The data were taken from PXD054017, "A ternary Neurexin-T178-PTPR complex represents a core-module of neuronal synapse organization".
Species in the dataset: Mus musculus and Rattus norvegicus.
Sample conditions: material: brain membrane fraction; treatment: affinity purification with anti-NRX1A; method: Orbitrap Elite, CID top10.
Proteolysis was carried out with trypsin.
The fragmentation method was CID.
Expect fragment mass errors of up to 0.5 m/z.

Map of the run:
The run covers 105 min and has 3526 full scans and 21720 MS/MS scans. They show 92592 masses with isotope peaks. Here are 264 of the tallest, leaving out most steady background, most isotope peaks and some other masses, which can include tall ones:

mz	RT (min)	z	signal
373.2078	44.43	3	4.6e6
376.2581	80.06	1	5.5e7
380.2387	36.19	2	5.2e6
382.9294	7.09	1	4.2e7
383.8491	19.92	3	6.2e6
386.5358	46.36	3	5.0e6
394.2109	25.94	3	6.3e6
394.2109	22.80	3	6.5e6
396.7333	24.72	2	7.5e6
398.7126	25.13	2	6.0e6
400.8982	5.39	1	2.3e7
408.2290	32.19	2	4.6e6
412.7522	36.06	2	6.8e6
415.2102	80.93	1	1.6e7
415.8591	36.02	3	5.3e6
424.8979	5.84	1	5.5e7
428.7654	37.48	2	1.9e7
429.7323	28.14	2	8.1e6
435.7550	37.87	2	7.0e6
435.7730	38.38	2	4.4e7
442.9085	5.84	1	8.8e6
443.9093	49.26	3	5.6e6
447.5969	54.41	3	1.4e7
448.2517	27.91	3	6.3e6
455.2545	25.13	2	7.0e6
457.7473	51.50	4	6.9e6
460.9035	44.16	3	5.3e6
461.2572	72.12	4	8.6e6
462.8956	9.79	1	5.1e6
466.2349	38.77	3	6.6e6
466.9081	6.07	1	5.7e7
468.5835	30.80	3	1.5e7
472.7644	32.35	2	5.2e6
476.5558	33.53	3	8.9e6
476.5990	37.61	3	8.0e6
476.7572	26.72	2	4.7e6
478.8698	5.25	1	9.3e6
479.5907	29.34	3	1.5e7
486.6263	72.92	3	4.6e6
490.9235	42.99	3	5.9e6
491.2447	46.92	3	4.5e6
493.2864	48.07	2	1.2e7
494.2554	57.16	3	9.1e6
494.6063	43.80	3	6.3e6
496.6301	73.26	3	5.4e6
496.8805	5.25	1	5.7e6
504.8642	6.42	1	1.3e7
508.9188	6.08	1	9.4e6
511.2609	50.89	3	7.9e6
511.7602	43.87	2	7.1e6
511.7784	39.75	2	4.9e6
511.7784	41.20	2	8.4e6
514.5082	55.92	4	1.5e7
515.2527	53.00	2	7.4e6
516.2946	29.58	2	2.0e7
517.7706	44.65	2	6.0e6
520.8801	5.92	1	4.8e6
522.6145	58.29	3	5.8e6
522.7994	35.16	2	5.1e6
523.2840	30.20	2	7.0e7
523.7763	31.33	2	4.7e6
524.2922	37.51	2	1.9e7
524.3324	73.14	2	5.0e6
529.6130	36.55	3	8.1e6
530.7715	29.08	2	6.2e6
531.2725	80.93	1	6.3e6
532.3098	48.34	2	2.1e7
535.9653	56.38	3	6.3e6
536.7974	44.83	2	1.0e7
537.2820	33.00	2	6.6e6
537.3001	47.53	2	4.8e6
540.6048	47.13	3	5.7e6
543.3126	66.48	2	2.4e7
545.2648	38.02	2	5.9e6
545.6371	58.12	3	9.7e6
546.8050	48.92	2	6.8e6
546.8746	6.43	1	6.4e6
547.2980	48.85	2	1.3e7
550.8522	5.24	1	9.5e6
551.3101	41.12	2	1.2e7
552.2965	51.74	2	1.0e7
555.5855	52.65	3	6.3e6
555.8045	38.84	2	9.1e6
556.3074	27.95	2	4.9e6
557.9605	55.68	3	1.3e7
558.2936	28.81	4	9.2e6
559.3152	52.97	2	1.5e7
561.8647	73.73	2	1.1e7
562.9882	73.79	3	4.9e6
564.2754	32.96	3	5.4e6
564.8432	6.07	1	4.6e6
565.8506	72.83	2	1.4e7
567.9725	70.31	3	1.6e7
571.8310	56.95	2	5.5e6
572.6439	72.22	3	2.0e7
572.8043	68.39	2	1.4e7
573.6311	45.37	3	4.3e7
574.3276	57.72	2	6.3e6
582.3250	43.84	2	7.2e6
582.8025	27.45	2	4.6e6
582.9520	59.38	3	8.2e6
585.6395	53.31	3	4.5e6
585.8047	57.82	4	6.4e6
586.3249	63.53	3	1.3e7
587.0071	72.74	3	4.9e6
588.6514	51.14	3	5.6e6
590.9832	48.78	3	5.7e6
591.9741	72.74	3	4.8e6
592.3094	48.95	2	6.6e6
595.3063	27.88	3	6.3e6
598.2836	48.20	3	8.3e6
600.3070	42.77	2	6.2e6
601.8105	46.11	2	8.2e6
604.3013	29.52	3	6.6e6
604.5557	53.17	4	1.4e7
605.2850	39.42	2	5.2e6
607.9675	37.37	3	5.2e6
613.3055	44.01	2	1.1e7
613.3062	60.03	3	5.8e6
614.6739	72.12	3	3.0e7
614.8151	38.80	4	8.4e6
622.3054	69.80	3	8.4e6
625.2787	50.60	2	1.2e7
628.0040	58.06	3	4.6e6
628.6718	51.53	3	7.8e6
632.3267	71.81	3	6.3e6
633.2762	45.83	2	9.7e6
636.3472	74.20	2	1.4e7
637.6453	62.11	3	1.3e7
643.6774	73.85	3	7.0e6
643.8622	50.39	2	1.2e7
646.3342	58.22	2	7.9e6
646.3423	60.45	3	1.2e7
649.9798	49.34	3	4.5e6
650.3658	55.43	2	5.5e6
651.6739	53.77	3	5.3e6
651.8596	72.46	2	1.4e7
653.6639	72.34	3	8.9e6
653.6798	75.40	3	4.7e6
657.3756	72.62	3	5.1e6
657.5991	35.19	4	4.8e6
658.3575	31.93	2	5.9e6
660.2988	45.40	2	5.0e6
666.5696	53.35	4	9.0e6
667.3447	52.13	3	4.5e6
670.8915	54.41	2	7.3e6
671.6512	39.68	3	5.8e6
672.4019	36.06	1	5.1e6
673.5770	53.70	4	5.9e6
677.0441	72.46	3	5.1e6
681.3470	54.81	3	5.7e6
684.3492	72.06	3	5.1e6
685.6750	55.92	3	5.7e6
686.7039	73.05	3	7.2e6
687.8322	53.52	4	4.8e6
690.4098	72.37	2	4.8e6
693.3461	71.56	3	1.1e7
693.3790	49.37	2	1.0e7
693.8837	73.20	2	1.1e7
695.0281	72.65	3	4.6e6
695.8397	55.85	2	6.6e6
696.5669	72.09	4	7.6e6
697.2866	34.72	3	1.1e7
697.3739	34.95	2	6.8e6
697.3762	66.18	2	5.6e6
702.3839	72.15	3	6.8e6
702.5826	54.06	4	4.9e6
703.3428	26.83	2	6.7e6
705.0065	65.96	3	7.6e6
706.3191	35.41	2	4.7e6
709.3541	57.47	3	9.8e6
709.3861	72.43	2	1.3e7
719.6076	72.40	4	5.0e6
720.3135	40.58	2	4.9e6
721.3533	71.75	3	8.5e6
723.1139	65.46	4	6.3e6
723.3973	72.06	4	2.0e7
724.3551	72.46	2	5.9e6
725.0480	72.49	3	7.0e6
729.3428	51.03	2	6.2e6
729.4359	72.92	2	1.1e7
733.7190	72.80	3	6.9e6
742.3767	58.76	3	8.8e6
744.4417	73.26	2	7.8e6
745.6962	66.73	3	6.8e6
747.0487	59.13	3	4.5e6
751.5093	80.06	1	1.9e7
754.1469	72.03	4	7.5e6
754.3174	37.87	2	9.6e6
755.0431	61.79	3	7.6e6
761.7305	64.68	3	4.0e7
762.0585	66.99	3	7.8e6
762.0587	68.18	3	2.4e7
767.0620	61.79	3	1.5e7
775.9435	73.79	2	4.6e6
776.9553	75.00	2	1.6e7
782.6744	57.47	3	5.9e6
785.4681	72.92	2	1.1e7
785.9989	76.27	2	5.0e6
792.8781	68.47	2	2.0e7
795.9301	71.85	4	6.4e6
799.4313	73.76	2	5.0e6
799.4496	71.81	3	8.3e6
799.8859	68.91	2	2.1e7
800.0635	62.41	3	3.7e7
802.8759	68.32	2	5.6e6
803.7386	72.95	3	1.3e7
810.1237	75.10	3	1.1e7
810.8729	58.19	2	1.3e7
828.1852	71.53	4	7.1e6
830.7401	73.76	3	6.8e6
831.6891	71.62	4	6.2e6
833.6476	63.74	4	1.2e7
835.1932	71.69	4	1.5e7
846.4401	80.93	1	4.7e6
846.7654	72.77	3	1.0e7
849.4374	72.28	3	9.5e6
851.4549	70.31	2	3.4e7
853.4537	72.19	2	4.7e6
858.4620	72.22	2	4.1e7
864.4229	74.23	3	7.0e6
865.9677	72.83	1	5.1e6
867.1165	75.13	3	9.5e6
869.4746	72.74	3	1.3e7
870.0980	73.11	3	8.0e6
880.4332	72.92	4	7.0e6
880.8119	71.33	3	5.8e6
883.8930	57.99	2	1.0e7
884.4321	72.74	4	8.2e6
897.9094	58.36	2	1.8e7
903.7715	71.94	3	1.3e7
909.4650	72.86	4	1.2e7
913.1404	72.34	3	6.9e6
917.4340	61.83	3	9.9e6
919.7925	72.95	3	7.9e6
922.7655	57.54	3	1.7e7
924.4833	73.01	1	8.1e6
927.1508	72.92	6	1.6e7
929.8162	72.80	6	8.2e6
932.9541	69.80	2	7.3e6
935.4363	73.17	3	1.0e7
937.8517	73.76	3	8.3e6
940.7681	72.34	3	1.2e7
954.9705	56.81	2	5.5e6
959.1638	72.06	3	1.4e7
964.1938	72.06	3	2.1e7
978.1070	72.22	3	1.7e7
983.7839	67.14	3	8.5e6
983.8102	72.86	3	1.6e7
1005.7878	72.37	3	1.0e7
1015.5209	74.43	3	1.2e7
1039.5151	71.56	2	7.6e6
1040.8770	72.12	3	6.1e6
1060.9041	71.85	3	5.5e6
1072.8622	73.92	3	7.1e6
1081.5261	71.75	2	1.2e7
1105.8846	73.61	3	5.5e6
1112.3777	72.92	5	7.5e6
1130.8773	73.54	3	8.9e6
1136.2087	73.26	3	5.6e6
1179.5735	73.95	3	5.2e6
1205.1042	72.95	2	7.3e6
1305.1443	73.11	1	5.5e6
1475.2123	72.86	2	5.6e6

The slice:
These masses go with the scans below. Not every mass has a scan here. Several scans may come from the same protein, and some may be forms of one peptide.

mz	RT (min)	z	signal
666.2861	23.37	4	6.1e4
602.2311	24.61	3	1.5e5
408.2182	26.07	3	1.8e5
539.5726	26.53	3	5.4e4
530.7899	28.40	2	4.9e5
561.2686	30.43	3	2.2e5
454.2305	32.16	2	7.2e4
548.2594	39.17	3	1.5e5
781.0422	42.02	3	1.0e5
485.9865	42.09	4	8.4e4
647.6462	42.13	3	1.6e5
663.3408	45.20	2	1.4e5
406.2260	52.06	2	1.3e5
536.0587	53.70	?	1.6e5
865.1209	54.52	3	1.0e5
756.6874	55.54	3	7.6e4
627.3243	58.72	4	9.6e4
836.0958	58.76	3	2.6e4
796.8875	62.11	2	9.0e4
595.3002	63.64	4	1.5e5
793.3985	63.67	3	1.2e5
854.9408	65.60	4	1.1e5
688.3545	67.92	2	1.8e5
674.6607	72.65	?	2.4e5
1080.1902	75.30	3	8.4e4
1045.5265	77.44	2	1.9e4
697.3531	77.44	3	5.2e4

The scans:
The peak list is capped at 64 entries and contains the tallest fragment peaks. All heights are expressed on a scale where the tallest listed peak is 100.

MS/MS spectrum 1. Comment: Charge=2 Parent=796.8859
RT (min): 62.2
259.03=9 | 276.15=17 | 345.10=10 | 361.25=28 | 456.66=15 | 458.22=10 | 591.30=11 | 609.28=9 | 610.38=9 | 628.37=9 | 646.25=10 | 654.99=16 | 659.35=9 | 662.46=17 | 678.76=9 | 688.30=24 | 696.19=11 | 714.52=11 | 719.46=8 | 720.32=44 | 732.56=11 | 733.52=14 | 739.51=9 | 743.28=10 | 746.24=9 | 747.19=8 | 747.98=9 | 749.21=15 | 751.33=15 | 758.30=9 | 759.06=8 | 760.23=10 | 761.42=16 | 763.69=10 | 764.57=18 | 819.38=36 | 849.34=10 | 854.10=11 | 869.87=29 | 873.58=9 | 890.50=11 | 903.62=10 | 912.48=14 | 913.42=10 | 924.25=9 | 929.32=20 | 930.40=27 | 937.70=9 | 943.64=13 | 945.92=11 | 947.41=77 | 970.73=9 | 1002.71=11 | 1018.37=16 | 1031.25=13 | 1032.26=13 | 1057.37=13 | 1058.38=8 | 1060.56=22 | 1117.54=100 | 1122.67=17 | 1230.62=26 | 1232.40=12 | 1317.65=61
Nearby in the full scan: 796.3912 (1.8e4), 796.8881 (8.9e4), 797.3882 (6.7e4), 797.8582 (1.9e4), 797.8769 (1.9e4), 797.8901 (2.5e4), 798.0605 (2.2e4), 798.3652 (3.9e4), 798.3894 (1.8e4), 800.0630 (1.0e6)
Peak annotations: y2 +WR (361.25); y4 +DD (591.30); y5 +E (720.32); y6 +V (819.38); y7 +Q (947.41); y8 +I (1060.56); y9 +G (1117.54); y10 +I (1230.62); y11 +S (1317.65); y11++ (659.35); b2 +FQ (276.15); b6 (646.25); b8 +QV (873.58); y7-NH3 (930.40); b2-NH3 (259.03); b3-H2O (345.10); b6-H2O (628.37); b4-H2O or y3-H2O (458.22)
Candidate: FQSIGIQVEDDWR, confident, 99%
From: Disks large-associated protein 4 (Dlgap4, B1AZP2)

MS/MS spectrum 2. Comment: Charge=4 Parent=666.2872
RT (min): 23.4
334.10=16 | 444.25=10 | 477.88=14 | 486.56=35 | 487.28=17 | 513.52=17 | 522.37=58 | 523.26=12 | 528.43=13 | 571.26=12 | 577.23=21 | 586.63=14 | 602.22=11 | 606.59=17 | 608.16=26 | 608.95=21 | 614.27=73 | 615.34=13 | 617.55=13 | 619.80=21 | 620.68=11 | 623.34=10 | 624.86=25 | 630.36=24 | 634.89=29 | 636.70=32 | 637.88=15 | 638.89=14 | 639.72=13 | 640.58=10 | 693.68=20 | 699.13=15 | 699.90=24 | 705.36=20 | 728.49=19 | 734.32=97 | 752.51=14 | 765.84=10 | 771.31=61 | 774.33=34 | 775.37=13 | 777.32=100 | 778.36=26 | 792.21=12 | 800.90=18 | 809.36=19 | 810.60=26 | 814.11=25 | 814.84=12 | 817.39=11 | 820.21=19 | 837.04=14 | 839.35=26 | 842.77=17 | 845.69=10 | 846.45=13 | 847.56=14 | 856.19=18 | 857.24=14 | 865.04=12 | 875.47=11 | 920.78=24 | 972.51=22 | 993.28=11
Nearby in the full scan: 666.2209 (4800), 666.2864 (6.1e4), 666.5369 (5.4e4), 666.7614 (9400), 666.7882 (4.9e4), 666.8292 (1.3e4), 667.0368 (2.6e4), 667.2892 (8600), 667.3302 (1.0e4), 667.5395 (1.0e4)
Peak annotations: y3 +C[Carbamidomethyl]HK (444.25); y5 +GI (614.27); y6 +C[Carbamidomethyl] (774.33); y7 +T (875.47); y8 +P (972.51); y9++ +A (522.37); y14++ (800.90); y15++ +Q (865.04); y17++ +QQ (993.28); y19+++ +SQ (734.32); y20+++ +E (777.32); b3 +M[Oxidation]GE (334.10); b14++ (810.60); y5 isotope (615.34); y6 isotope (775.37)
Candidate: M[Oxidation]GEESQQQQEQKGDAPTC[Carbamidomethyl]GIC[Carbamidomethyl]HK, confident, 99%
From: Regulating synaptic membrane exocytosis protein 2 (Rims2, Q9EQZ7)

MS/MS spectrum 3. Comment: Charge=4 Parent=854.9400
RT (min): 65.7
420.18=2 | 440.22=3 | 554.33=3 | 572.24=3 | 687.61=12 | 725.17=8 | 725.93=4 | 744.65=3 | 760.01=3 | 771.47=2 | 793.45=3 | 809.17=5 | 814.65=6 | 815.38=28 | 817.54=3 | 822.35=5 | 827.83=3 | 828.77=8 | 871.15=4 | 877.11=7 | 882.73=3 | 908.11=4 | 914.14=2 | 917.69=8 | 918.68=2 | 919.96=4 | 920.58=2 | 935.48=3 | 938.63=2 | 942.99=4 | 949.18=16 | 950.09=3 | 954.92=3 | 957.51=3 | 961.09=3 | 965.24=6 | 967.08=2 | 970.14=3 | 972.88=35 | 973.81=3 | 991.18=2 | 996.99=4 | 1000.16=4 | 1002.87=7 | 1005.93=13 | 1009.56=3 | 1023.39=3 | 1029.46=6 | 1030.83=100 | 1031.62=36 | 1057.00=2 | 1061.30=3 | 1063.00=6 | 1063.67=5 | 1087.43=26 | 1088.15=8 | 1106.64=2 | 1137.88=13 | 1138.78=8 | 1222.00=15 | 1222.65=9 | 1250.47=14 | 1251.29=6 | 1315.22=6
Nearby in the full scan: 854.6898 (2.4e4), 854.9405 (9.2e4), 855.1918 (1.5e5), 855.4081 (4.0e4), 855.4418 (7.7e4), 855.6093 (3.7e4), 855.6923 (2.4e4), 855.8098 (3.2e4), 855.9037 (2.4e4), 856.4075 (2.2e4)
Peak annotations: y19++ (1030.83); y19+++ (687.61); y20++ +L (1087.43); y20+++ (725.17); y21++ +T (1137.88); y23++ +PA (1222.00); y24++ +G (1250.47); y27+++ +SEE (949.18); y28+++ +A (972.88); y29+++ +V (1005.93); b6-H2O (554.33)
Candidate: TQTAVASEEGPATLPEAEALLAQHAALRGEVER as its M+1 isotope, tentative, 50%; TQTAVASEEGPATLPEAEALLAQ[Deamidated]HAALRGEVER, doubtful, 20%
Either deamidation, or the instrument picked a heavier isotope.
From: Spectrin beta chain (Sptbn2, Q68FG2), if the peptide is right

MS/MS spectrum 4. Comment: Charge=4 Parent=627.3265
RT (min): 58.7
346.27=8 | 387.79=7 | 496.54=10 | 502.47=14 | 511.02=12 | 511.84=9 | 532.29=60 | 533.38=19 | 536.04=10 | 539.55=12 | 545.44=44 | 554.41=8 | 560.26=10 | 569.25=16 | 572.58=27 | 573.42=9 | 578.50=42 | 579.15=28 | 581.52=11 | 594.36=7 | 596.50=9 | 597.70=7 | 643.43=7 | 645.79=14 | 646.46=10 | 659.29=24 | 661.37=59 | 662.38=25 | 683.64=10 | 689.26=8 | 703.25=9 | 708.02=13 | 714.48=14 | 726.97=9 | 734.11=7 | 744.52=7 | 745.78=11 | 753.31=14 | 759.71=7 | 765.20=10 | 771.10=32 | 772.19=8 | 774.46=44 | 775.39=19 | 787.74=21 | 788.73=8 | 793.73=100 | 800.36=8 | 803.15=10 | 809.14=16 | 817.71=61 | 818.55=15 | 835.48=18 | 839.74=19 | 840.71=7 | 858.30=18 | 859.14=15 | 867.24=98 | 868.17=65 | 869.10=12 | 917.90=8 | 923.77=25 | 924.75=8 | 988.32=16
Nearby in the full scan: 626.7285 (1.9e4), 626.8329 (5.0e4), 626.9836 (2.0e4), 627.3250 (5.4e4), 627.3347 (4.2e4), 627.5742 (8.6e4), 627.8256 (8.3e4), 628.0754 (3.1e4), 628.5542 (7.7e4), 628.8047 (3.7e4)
Peak annotations: y3 +NGR (346.27); y4 +W (532.29); y5 +E (661.37); y6 +L (774.46); y6++ (387.79); y12++ (714.48); y13++ +L (771.10); y14++ +H (839.74); y14+++ (560.26); y16++ +VG (917.90); y19+++ +ADT (708.02); y22+++ +GSL (793.73); b16++ (817.71); b16+++ (545.44); b17++ +V (867.24); b17+++ (578.50); b18++ +L (923.77); b19++ +E (988.32); y5-H2O (643.43); y4 isotope (533.38); y5 isotope (662.38); y6 isotope (775.39)
Candidate: KGSLADTVGHLRPGDEVLEWNGR, confident, 99%
From: Regulating synaptic membrane exocytosis protein 2 (Rims2, Q9EQZ7)

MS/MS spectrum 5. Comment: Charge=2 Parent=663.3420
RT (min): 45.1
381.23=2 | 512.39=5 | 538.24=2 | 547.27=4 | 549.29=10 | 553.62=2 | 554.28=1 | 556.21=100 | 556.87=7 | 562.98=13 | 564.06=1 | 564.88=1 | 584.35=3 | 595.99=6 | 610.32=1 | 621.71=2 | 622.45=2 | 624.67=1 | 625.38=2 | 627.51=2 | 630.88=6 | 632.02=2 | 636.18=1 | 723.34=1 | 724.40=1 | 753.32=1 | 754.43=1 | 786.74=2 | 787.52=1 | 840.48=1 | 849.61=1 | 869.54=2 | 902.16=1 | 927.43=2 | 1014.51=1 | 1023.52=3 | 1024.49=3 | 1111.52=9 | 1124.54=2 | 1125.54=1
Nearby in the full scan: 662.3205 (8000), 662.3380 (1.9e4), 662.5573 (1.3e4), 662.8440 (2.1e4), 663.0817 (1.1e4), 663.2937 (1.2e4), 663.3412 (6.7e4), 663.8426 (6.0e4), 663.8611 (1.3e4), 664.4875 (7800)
Peak annotations: y10 (1111.52); y10++ (556.21); y10-H2O++ (547.27)
Candidate: TLPSSSC[Carbamidomethyl]LVAYK, confident, 99%
From: Disks large-associated protein 4 (Dlgap4, B1AZP2)

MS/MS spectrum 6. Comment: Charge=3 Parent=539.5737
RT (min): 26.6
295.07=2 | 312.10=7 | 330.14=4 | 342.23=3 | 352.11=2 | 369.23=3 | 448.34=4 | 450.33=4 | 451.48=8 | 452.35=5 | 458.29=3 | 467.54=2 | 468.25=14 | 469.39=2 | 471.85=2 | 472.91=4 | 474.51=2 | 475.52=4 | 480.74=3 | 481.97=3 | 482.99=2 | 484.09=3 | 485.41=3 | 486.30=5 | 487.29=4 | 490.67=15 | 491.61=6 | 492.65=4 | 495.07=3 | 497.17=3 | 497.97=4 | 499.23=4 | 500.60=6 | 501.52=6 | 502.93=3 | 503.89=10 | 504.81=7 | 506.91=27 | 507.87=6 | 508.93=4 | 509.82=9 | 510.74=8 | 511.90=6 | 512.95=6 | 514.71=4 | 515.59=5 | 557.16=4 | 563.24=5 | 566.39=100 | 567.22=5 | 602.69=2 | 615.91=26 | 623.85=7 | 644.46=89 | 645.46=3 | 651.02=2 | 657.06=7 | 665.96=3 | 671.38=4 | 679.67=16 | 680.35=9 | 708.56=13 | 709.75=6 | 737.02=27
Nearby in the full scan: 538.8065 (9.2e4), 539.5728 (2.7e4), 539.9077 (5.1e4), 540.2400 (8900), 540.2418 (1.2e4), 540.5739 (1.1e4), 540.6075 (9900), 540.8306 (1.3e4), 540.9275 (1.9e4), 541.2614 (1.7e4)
Peak annotations: y10++ (566.39); y11++ +V (615.91); y12++ +G (644.46); y13++ +A (679.67); y14++ +G (708.56); y15++ +G (737.02); b5 (330.14); b7 +GV (486.30); b7-H2O (468.25); b7-H2O isotope (469.39)
Candidate: GSGGAGVGGDTESHLC[Carbamidomethyl]R, confident, 99%
From: Voltage-dependent T-type calcium channel subunit alpha (Cacna1i, E9Q7P2)

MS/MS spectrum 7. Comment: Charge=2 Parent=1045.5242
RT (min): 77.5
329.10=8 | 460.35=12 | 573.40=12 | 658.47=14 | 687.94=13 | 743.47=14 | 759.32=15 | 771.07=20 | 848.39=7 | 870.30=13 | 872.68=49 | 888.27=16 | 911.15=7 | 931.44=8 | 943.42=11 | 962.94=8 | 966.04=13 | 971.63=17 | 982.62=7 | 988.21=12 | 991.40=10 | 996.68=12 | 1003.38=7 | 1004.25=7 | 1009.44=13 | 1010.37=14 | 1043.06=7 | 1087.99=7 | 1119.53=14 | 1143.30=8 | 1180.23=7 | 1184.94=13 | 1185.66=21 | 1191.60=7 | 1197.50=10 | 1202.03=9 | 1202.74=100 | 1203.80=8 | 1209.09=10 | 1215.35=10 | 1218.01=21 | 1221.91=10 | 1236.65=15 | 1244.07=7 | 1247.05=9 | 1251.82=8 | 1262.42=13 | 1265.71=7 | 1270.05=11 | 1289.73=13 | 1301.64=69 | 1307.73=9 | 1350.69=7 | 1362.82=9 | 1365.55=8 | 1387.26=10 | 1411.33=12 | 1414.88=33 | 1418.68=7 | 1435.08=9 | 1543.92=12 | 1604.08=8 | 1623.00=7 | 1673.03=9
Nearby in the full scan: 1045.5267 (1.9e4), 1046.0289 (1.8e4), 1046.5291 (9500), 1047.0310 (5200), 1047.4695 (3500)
Peak annotations: y4 (460.35); y5 +I (573.40); y7 +AV (743.47); y9 +VE (971.63); y11 +C[Carbamidomethyl]A (1202.74); y12 +V (1301.64); y13 +L (1414.88); y14 +E (1543.92); y15 +E (1673.03); b8 (888.27); b10 +C[Carbamidomethyl]A (1119.53); b13 +VEA (1418.68); y11-NH3 (1185.66); b3-H2O (329.10); b8-H2O (870.30); y8 or y16++ (872.68); y11 isotope (1203.80)
Candidate: EC[Carbamidomethyl]GAEELVC[Carbamidomethyl]AVEAVISLLK, confident, 99%
From: Protein unc-79 homolog (Unc79, Q0KK59)

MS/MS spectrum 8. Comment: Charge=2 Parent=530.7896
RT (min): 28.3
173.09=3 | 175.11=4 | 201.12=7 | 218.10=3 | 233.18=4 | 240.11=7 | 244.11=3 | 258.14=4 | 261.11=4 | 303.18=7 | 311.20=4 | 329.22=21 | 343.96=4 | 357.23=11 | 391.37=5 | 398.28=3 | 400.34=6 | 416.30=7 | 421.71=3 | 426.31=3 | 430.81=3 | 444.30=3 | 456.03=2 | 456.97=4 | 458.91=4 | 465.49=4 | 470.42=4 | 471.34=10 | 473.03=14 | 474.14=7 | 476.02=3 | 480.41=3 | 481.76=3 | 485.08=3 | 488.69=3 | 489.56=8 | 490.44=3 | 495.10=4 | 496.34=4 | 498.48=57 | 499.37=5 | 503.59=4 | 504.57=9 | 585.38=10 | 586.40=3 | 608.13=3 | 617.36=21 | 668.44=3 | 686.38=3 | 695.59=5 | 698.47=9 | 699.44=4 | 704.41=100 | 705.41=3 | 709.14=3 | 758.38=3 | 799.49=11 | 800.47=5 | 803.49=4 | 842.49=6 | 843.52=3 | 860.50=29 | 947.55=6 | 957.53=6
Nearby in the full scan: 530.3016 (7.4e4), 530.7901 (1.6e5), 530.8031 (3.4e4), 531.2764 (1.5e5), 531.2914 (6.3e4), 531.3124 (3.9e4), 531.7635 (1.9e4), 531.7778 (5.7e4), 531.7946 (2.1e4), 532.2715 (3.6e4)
Peak annotations: y1 +R (175.11); y2 +Q (303.18); y3 +I (416.30); y5 +SN (617.36); y6 +S (704.41); y7 +V (803.49); y8 +G (860.50); y8++ (430.81); y9 +S (947.55); b2 +LS (201.12); b3 +G (258.14); b4 +V (357.23); b5 +S (444.30); b8 +SNI (758.38); y3-H2O (398.28); y6-H2O (686.38); y8-H2O (842.49); b3-H2O (240.11); b5-H2O (426.31); a2 (173.09); a4 (329.22); y6 isotope (705.41)
Candidate: LSGVSSNIQR, confident, 99%
From: Rho GTPase-activating protein 33 (Arhgap33, Q80YF9)

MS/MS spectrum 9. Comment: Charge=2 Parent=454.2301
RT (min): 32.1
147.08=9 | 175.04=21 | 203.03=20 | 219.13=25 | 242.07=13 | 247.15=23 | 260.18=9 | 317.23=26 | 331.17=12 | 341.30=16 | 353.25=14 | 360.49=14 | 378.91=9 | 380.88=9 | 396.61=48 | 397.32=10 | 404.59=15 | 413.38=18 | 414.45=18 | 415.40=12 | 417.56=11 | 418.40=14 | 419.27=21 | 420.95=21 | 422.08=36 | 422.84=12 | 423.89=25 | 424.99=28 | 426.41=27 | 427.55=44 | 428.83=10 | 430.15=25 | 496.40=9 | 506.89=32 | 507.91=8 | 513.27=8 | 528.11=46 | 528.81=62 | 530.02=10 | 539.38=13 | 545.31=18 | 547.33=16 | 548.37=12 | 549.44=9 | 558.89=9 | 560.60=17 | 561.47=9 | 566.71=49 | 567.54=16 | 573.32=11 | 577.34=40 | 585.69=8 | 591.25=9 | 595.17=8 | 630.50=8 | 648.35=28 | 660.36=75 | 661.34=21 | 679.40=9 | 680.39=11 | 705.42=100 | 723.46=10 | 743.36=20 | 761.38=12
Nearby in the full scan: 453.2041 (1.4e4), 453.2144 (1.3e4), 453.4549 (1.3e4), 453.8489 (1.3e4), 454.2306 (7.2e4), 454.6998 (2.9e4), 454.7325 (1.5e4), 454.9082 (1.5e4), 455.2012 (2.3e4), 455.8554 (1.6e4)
Peak annotations: y1 +K (147.08); y3 +GL (317.23); y5 +M[Oxidation]L (577.34); y6 +A (648.35); y7 +G (705.42); y7++ (353.25); y8++ +S (396.61); b2 +DS (203.03); b4 +GA (331.17); b6 +M[Oxidation]L (591.25); b8 +GL (761.38); b3-H2O (242.07); b8-H2O (743.36); a2 (175.04); y2 or b3 (260.18)
Candidate: DSGAM[Oxidation]LGLK, confident, 99%
From: Regulating synaptic membrane exocytosis protein 2 (Rims2, Q9EQZ7)

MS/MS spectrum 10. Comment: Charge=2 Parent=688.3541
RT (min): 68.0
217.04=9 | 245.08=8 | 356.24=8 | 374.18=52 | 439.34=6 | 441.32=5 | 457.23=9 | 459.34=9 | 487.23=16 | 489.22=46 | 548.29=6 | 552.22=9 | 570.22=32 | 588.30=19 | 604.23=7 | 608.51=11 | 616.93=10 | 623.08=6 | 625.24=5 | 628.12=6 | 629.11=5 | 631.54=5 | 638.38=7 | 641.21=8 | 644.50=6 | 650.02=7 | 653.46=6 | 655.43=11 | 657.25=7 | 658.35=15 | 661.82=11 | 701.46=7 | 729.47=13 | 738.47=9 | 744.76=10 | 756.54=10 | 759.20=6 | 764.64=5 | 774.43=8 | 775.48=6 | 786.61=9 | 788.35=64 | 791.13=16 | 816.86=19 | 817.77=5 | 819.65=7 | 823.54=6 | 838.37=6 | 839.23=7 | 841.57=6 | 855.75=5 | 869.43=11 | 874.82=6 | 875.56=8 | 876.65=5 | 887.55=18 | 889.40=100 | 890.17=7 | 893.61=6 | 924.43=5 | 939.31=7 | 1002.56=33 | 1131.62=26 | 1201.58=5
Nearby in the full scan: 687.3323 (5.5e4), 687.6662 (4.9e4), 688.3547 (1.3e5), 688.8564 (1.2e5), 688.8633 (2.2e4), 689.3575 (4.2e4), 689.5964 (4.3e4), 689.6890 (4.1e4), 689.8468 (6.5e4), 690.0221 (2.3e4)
Peak annotations: y4 (489.22); y6 +LW (788.35); y7 +T (889.40); y8 +I (1002.56); y9 +E (1131.62); b2 +ML (245.08); b4 +EI (487.23); b5 +T (588.30); b6 +L (701.46); b7 +W (887.55); b10 +DQA (1201.58); y5-H2O (657.25); y5-NH3 (658.35); b5-H2O (570.22); b7-H2O (869.43); a2 (217.04); a4 (459.34); y3-H2O or b3-H2O (356.24); y3 or b3 (374.18)
Candidate: MLEITLWDQAR, confident, 99%
From: Regulating synaptic membrane exocytosis protein 2 (Rims2, Q9EQZ7)

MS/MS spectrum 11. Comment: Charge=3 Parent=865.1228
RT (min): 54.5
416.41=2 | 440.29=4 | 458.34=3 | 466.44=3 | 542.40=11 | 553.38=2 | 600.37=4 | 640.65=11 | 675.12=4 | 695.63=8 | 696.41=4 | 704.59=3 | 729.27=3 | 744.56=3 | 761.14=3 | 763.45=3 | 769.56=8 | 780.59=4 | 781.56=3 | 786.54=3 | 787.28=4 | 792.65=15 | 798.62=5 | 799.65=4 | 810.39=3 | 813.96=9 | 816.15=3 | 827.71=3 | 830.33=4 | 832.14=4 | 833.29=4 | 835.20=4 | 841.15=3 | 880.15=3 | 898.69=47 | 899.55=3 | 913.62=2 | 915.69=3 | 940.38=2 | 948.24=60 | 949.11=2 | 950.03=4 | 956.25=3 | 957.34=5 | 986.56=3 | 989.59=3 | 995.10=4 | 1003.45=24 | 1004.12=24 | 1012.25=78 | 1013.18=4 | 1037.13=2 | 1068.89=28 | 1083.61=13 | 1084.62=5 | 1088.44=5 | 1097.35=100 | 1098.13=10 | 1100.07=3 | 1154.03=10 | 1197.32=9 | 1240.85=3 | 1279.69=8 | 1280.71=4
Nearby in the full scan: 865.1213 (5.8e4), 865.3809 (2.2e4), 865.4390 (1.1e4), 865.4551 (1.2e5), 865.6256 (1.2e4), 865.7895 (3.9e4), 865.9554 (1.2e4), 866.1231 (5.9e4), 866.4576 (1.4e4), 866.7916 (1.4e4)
Peak annotations: y4 (416.41); y6 +PS (600.37); y7 +E (729.27); y9 +KE (986.56); y10 +P (1083.61); y10++ (542.40); y12 +PV (1279.69); y12++ (640.65); y13++ +Q (704.59); y14++ +I (761.14); y15++ +C[Carbamidomethyl] (841.15); y16++ +D (898.69); y17++ +V (948.24); y18++ +Q (1012.25); y19++ +I (1068.89); y20++ +G (1097.35); y21++ +I (1154.03); y21+++ (769.56); y22++ +S (1197.32); y23++ +S (1240.85); b5 (458.34); b9 (913.62); y22-H2O+++ (792.65); b5-H2O (440.29); b6-H2O (553.38); b8-H2O (780.59); y18-H2O++ or y18-NH3++ (1003.45); y10 isotope (1084.62); y12 isotope (1280.71)
Candidate: LSSIGIQVDC[Carbamidomethyl]IQPVPKEEPSPATK, confident, 99%
From: Disks large-associated protein 4 (Dlgap4, B1AZP2)

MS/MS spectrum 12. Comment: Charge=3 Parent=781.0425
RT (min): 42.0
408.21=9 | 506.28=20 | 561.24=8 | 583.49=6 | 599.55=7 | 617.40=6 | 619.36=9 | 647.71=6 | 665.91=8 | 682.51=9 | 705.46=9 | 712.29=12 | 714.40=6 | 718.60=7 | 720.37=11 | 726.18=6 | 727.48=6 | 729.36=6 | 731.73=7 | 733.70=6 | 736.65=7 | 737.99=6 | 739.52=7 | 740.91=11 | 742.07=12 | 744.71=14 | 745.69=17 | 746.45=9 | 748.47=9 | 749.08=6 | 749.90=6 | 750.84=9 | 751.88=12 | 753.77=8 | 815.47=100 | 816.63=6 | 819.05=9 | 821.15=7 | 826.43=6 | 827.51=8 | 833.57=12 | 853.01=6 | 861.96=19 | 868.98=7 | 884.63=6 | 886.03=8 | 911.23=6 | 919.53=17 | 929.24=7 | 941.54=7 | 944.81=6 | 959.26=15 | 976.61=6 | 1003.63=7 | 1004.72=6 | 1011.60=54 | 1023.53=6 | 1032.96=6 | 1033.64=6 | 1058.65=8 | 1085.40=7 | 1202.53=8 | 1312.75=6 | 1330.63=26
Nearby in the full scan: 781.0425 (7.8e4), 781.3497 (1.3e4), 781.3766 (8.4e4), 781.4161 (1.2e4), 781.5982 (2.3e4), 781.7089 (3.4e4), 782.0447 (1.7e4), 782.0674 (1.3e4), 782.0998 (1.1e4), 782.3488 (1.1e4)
Peak annotations: y7 (617.40); y9 +PT (815.47); y9++ (408.21); y11 +PV (1011.60); y11++ (506.28); y18++ (833.57); y19++ +G (861.96); y20++ +D (919.53); b6 (619.36); b13 (1202.53); b14 +Q (1330.63); b14++ (665.91); b15++ +P (714.40); b15-H2O++ (705.46); y9 isotope (816.63)
Candidate: STDSLDGPGEGSVQPVPTTGGPGTK, fairly confident, 90%
From: Rho GTPase-activating protein 33 (Arhgap33, Q80YF9)

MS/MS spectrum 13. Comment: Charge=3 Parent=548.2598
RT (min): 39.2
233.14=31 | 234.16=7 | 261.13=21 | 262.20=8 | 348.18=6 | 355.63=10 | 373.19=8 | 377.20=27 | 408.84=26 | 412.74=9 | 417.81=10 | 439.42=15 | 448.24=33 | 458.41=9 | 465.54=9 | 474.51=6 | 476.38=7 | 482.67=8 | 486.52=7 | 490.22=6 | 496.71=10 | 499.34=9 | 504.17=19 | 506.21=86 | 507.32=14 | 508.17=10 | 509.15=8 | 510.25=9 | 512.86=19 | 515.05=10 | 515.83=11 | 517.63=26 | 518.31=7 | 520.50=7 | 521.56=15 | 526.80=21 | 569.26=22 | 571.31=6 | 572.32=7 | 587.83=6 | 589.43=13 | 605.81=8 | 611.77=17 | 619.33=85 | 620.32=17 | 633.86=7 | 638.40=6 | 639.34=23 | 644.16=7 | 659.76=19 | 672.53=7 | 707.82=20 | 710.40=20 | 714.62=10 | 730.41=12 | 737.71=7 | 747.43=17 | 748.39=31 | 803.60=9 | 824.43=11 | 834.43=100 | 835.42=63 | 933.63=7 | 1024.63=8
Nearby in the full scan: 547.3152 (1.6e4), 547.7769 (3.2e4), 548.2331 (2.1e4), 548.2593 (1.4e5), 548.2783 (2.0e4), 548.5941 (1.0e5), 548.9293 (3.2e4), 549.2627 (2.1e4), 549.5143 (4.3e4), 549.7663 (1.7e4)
Peak annotations: y2 +SR (262.20); y3 +D (377.20); y4 +E (506.21); y5 +L (619.33); y6 +E (748.39); b6 (639.34); b7 +A (710.40); b7++ (355.63); b8 +N (824.43); b8++ (412.74); b9++ +A (448.24); b10 +E (1024.63); b10++ (512.86); b11++ +L (569.26); b12++ +E (633.86); y6-H2O (730.41); y8-H2O++ (458.41); b9-H2O++ or b4 (439.42); y4 isotope (507.32); y5 isotope (620.32)
Candidate: HSDVSLANAELEDSR, confident, 99%
From: Regulating synaptic membrane exocytosis protein 2 (Rims2, Q9EQZ7)

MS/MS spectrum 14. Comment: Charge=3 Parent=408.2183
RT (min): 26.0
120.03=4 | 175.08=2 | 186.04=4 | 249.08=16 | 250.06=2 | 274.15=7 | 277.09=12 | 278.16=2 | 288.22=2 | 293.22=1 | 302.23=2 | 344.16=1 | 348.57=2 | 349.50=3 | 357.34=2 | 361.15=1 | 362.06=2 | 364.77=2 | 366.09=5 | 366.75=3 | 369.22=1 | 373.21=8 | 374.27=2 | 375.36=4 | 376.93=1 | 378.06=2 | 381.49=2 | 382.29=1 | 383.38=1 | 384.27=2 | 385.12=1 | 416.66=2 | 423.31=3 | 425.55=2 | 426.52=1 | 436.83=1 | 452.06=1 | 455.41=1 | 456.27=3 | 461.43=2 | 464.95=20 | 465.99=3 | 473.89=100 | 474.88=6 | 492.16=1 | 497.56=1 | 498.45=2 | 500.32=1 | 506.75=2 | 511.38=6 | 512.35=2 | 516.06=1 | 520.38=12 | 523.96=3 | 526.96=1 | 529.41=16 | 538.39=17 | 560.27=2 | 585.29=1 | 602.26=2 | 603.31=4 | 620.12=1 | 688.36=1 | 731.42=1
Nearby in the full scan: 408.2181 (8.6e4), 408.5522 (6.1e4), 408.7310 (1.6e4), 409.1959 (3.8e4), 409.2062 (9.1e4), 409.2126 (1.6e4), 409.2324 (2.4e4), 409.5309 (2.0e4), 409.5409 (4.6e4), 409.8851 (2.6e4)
Peak annotations: y1 +R (175.08); y2 +V (274.15); y3 +V (373.21); y5 +ET (603.31); y7++ +NK (423.31); y8++ +T (473.89); y9++ +E (538.39); b2 +FE (277.09); b3 +T (378.06); b6++ +NKE (375.36); y4-H2O (456.27); y8-H2O++ (464.95); y9-H2O++ (529.41); a2 (249.08); y3 isotope (374.27)
Candidate: FETNKETVVR, confident, 99%
From: Nesprin-1 (Syne1, Q6ZWR6)

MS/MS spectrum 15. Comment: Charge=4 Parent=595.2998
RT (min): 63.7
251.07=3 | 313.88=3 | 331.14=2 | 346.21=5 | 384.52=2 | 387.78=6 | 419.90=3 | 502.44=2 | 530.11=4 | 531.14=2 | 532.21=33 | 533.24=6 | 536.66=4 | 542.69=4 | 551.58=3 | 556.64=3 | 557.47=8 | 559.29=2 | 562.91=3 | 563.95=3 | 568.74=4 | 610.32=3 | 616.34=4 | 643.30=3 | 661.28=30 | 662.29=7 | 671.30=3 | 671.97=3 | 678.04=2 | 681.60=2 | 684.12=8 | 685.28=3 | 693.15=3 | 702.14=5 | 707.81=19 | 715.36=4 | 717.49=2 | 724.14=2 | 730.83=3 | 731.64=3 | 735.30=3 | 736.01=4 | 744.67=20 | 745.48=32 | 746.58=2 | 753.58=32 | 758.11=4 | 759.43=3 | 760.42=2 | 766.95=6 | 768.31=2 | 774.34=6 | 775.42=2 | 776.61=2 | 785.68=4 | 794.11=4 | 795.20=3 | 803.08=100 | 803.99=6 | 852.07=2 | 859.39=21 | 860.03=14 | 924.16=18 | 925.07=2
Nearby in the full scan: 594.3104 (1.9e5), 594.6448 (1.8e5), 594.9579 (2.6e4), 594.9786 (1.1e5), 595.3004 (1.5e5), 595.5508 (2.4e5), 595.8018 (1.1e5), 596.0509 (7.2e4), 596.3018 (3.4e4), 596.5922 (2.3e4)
Relative to scan 4, the neutral mass is about 128.11 Da lighter. Recurring here: scan 4's y3, y4, y5, y6 and y19+++. Moved by the same mass, divided by the ion's charge: scan 4's b16++ to 753.58 (b15++ here), b17++ to 803.08 (b16++ here), b19++ to 924.16 (b18++ here).
Peak annotations: y3 +NGR (346.21); y4 +W (532.21); y5 +E (661.28); y6 +L (774.34); y18+++ (684.12); y19+++ +A (707.81); y20+++ +L (745.48); b15++ (753.58); b16++ +V (803.08); b18++ +LE (924.16); y4 isotope (533.24); y5 isotope (662.29); y6 isotope (775.42)
Candidate: GSLADTVGHLRPGDEVLEWNGR, confident, 99%
From: Regulating synaptic membrane exocytosis protein 2 (Rims2, Q9EQZ7)

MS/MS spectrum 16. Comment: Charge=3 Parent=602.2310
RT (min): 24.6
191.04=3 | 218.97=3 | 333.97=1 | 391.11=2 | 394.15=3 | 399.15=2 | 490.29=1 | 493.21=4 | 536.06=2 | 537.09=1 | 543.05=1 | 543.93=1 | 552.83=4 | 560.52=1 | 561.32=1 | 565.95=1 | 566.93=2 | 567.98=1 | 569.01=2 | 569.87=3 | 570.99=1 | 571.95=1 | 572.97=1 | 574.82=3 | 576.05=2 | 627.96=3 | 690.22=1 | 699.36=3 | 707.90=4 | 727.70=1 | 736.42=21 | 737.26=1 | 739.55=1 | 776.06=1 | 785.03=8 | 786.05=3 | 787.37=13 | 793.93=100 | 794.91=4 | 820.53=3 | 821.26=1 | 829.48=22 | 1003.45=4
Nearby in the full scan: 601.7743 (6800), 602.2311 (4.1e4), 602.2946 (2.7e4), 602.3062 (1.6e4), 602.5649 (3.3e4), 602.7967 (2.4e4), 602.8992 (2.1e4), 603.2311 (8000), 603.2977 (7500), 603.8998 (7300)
Peak annotations: y4 (536.06); y10++ (627.96); y11++ +C[Carbamidomethyl] (707.90); y12++ +G (736.42); y13++ +D (793.93); b2 +FA (218.97); b4 +DG (391.11); a2 (191.04); y14++ or b14++ (829.48); y4 isotope (537.09)
Candidate: FADGC[Carbamidomethyl]GHNC[Carbamidomethyl]SYC[Carbamidomethyl]QTK, confident, 99%
From: Regulating synaptic membrane exocytosis protein 2 (Rims2, Q9EQZ7)

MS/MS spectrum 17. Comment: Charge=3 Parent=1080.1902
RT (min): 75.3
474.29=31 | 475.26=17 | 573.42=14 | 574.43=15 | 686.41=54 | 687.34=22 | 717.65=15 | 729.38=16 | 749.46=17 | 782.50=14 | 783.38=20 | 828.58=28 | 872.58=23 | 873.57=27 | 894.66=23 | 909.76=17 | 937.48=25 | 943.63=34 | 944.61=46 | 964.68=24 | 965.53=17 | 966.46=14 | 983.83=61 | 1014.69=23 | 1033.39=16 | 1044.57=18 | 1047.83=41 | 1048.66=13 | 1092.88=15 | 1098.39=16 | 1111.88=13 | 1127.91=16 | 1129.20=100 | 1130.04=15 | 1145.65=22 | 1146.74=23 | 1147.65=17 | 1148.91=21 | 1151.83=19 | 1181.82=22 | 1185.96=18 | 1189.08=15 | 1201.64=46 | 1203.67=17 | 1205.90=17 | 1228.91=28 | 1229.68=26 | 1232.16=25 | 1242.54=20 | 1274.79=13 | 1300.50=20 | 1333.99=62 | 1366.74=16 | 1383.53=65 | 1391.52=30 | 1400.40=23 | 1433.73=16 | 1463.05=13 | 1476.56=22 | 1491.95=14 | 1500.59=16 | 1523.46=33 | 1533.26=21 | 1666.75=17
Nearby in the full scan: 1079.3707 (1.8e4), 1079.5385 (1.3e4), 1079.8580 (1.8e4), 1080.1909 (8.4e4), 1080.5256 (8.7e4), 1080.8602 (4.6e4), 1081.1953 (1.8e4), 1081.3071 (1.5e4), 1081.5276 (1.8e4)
Peak annotations: y4 (474.29); y5 +V (573.42); y6 +L (686.41); y7 +W (872.58); y8 +A (943.63); y10 +ME (1203.67); y12 +N[Deamidated]D (1433.73); y12++ (717.65); y17++ (983.83); y18++ +Q (1047.83); y19++ +Y (1129.20); y20++ +L (1185.96); y23++ +AAS (1300.50); b8 (782.50); b11 +SLY (1145.65); b21++ (1148.91); b24++ +AWL (1333.99); b25++ +V (1383.53); b27++ +DA (1476.56); b17-H2O++ (894.66); y6 isotope (687.34)
Candidate: AQQLAQAASLYQFQADAN[Deamidated]DMEAWLVDALR, fairly confident, 85%
From: Spectrin beta chain (Sptbn2, Q68FG2)

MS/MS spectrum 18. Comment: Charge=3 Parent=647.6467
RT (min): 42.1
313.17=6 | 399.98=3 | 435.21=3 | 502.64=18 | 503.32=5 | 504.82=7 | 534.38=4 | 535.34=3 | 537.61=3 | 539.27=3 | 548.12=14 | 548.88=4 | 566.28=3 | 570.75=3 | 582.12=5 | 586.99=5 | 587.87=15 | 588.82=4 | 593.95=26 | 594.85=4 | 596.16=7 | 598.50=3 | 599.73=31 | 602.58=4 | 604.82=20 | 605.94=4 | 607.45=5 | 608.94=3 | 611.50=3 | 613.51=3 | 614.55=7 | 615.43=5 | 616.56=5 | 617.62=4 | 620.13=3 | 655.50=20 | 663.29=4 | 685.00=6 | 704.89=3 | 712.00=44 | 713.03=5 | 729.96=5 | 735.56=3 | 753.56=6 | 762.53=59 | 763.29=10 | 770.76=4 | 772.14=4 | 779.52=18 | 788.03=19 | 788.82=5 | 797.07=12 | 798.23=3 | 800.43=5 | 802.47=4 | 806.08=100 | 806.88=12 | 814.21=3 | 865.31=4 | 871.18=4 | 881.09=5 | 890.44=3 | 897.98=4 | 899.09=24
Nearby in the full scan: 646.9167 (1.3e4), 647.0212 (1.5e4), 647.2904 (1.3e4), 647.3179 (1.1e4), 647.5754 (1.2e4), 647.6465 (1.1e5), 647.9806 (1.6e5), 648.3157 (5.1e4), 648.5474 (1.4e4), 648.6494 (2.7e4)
Peak annotations: y3 +C[Carbamidomethyl]QK (435.21); y4 +V (534.38); y5 +E (663.29); y6 +H (800.43); y9++ +SHA (548.12); y10++ +L (604.82); y11++ +T (655.50); y12++ +L (712.00); y13++ +T (762.53); y14++ +S (806.08); y15++ +W (899.09); y15+++ (599.73); y14-H2O++ (797.07)
Candidate: GSWSTLTLSHAHEVC[Carbamidomethyl]QK, confident, 99%
From: Disks large-associated protein 4 (Dlgap4, B1AZP2)

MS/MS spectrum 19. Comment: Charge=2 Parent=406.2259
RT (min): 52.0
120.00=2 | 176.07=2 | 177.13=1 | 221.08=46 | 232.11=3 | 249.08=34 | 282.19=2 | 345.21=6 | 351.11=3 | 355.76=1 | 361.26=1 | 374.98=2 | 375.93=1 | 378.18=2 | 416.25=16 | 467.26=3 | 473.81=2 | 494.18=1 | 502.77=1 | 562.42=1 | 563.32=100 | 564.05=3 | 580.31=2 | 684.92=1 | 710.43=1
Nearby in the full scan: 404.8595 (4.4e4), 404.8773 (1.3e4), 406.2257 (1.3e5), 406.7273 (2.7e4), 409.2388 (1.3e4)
Peak annotations: y2 +GR (232.11); y3 +L (345.21); y4 +A (416.25); y5 +F (563.32); y5++ (282.19); b2 +TF (249.08); b4 +FA (467.26); b5 +L (580.31); b3-H2O (378.18); a2 (221.08)
Candidate: TFFALGR, confident, 99%
From: Rho GTPase-activating protein 33 (Arhgap33, Q80YF9)

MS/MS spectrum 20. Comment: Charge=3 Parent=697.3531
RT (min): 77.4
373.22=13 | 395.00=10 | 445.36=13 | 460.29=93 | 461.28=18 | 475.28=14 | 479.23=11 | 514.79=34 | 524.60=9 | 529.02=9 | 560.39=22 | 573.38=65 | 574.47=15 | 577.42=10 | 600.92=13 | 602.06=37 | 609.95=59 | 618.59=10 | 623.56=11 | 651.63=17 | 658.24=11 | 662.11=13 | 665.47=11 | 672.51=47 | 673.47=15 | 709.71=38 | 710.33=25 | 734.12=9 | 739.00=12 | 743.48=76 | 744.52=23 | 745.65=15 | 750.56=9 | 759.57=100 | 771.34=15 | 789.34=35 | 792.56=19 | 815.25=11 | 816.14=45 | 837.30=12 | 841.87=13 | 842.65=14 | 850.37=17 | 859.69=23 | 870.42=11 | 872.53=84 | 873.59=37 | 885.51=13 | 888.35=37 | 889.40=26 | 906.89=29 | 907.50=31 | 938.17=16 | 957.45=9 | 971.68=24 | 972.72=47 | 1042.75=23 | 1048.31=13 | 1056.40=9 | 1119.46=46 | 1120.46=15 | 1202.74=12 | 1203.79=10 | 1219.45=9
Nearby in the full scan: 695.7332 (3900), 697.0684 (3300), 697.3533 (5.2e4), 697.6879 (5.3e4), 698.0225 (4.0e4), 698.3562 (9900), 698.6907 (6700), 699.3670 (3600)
The same neutral mass as scan 7, at another charge and at about the same time. Shared peaks include scan 7's b8, b10, y4, y5, y7, y9 and y11.
Peak annotations: y3 +LLK (373.22); y4 +S (460.29); y5 +I (573.38); y6 +V (672.51); y7 +A (743.48); y8 +E (872.53); y9 +V (971.68); y10 +A (1042.75); y11 +C[Carbamidomethyl] (1202.74); y11++ (602.06); y12++ +V (651.63); y15++ +EEL (837.30); b7 (789.34); b8 +V (888.35); b10 +C[Carbamidomethyl]A (1119.46); b10++ (560.39); b11++ +V (609.95); b13++ +EA (709.71); b14++ +V (759.57); b15++ +I (816.14); b16++ +S (859.69); b18++ +LL (972.72); b6-H2O (658.24); b7-H2O (771.34); b11-H2O++ (600.92); b12-H2O++ (665.47); b14-H2O++ (750.56); b16-H2O++ (850.37); b17-H2O++ (906.89); y4 isotope (461.28); y5 isotope (574.47); y6 isotope (673.47); y7 isotope (744.52); y8 isotope (873.59); b8 isotope (889.40); b10 isotope (1120.46); y11 isotope (1203.79)
Candidate: EC[Carbamidomethyl]GAEELVC[Carbamidomethyl]AVEAVISLLK, confident, 99%
From: Protein unc-79 homolog (Unc79, Q0KK59)

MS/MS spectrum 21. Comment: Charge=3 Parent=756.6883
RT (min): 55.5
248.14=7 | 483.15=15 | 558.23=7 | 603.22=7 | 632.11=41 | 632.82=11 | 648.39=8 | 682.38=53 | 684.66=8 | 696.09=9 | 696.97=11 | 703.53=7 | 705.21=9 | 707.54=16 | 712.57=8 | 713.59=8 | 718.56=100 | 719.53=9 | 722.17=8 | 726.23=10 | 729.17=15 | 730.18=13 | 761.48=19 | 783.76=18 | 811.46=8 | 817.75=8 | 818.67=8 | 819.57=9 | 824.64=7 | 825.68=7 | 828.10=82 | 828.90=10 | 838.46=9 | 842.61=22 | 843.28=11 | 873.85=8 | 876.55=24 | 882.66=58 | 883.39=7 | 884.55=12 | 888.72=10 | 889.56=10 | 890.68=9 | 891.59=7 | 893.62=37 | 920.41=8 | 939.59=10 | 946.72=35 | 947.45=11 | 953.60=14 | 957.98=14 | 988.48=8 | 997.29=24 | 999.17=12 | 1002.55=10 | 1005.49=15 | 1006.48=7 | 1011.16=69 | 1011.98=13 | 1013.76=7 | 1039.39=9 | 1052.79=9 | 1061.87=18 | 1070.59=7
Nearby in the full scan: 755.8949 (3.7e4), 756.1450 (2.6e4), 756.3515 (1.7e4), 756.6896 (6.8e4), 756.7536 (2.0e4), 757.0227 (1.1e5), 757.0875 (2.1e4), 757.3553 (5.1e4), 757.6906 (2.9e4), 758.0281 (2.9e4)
Peak annotations: y2 +TK (248.14); y8 (947.45); y17++ (999.17); y18+++ +R (718.56); b6 (648.39); b9 +VEE (1005.49); b16++ (946.72); b17++ +E (1011.16); b18++ +T (1061.87); b9-NH3 (988.48); b18-H2O++ (1052.79); y11++ or b12++ (696.97); y12++ or b13++ (761.48); y7 or b8 (876.55); b9 isotope (1006.48)
Candidate: DRFSAAVEEC[Carbamidomethyl]RAELEQETK, confident, 99%
From: Nesprin-1 (Syne1, Q6ZWR6)

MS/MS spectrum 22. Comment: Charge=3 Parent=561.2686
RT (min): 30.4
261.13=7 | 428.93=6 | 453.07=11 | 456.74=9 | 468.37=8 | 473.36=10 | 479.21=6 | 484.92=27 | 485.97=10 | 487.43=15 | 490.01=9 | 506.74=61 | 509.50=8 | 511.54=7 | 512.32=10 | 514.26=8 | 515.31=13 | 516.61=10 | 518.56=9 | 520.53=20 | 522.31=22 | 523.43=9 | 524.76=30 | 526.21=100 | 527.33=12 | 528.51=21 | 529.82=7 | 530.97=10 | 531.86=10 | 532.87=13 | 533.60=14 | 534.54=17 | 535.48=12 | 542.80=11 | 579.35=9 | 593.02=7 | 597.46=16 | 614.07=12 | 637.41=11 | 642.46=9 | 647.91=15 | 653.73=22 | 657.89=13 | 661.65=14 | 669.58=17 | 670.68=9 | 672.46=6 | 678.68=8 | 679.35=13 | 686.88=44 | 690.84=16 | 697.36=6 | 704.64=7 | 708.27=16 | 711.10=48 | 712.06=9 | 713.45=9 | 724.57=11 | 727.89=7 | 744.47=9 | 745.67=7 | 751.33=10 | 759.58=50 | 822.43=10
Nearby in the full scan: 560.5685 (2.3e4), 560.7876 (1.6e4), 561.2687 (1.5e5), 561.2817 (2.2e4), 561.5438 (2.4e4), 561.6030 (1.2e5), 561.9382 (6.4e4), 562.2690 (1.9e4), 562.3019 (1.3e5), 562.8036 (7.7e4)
Peak annotations: y4 (579.35); y5 +E (708.27); y7++ +PY (484.92); y11++ (711.10); y12++ +P (759.58); b2 +YP (261.13); b6-NH3 (697.36)
Candidate: YPVKPQ[Deamidated]PYEEQM[Oxidation]R, tentative, 60%; YPVKPQPYEEQM[Oxidation]R as its M+1 isotope, doubtful, 30%
Either deamidation, or the instrument picked a heavier isotope.
From: Regulating synaptic membrane exocytosis protein 2 (Rims2, Q9EQZ7)

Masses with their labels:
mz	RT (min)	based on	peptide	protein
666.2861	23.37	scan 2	M[Oxidation]GEESQQQQEQKGDAPTC[Carbamidomethyl]GIC[Carbamidomethyl]HK	Rims2
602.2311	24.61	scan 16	FADGC[Carbamidomethyl]GHNC[Carbamidomethyl]SYC[Carbamidomethyl]QTK	Rims2
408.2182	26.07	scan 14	FETNKETVVR	Syne1
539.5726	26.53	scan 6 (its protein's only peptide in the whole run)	GSGGAGVGGDTESHLC[Carbamidomethyl]R	Cacna1i (rests on one peptide)
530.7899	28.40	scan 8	LSGVSSNIQR	Arhgap33
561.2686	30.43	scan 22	YPVKPQ[Deamidated]PYEEQM[Oxidation]R (uncertain)	Rims2
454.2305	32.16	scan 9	DSGAM[Oxidation]LGLK	Rims2
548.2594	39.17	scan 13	HSDVSLANAELEDSR	Rims2
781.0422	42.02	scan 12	STDSLDGPGEGSVQPVPTTGGPGTK	Arhgap33
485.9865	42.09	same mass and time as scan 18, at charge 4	GSWSTLTLSHAHEVC[Carbamidomethyl]QK	Dlgap4
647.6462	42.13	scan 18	GSWSTLTLSHAHEVC[Carbamidomethyl]QK	Dlgap4
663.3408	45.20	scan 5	TLPSSSC[Carbamidomethyl]LVAYK	Dlgap4
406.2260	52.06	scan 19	TFFALGR	Arhgap33
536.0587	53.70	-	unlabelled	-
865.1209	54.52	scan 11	LSSIGIQVDC[Carbamidomethyl]IQPVPKEEPSPATK	Dlgap4
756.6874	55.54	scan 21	DRFSAAVEEC[Carbamidomethyl]RAELEQETK	Syne1
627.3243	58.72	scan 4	KGSLADTVGHLRPGDEVLEWNGR	Rims2
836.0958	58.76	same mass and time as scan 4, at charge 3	KGSLADTVGHLRPGDEVLEWNGR	Rims2
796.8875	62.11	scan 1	FQSIGIQVEDDWR	Dlgap4
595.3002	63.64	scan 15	GSLADTVGHLRPGDEVLEWNGR	Rims2
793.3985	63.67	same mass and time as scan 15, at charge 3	GSLADTVGHLRPGDEVLEWNGR	Rims2
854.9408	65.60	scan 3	TQTAVASEEGPATLPEAEALLAQHAALRGEVER as its M+1 isotope (uncertain)	Sptbn2, if the peptide is right
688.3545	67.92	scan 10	MLEITLWDQAR	Rims2
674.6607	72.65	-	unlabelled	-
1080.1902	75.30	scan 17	AQQLAQAASLYQFQADAN[Deamidated]DMEAWLVDALR	Sptbn2
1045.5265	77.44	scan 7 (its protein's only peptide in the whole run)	EC[Carbamidomethyl]GAEELVC[Carbamidomethyl]AVEAVISLLK	Unc79 (rests on one peptide)
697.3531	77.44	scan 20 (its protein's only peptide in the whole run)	EC[Carbamidomethyl]GAEELVC[Carbamidomethyl]AVEAVISLLK	Unc79 (rests on one peptide)

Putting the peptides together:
- Scans 1, 5, 11 and 18: 4 peptides of Disks large-associated protein 4 (Dlgap4, B1AZP2). These scans cover residues 291-307, 547-558 and 664-700 of its 992 residues.
- Scans 2, 4, 9, 10, 13, 15, 16 and 22: 8 peptides of Regulating synaptic membrane exocytosis protein 2 (Rims2, Q9EQZ7). These scans cover residues 115-137, 140-154, 382-394, 408-422, 683-691, 712-734 and 899-909 of its 1530 residues.
- Scans 8, 12 and 19: 3 peptides of Rho GTPase-activating protein 33 (Arhgap33, Q80YF9). These scans cover residues 29-53, 375-384 and 617-623 of its 1305 residues.
- Scans 14 and 21: 2 peptides of Nesprin-1 (Syne1, Q6ZWR6). These scans cover residues 1029-1047 and 1343-1352 of its 8799 residues.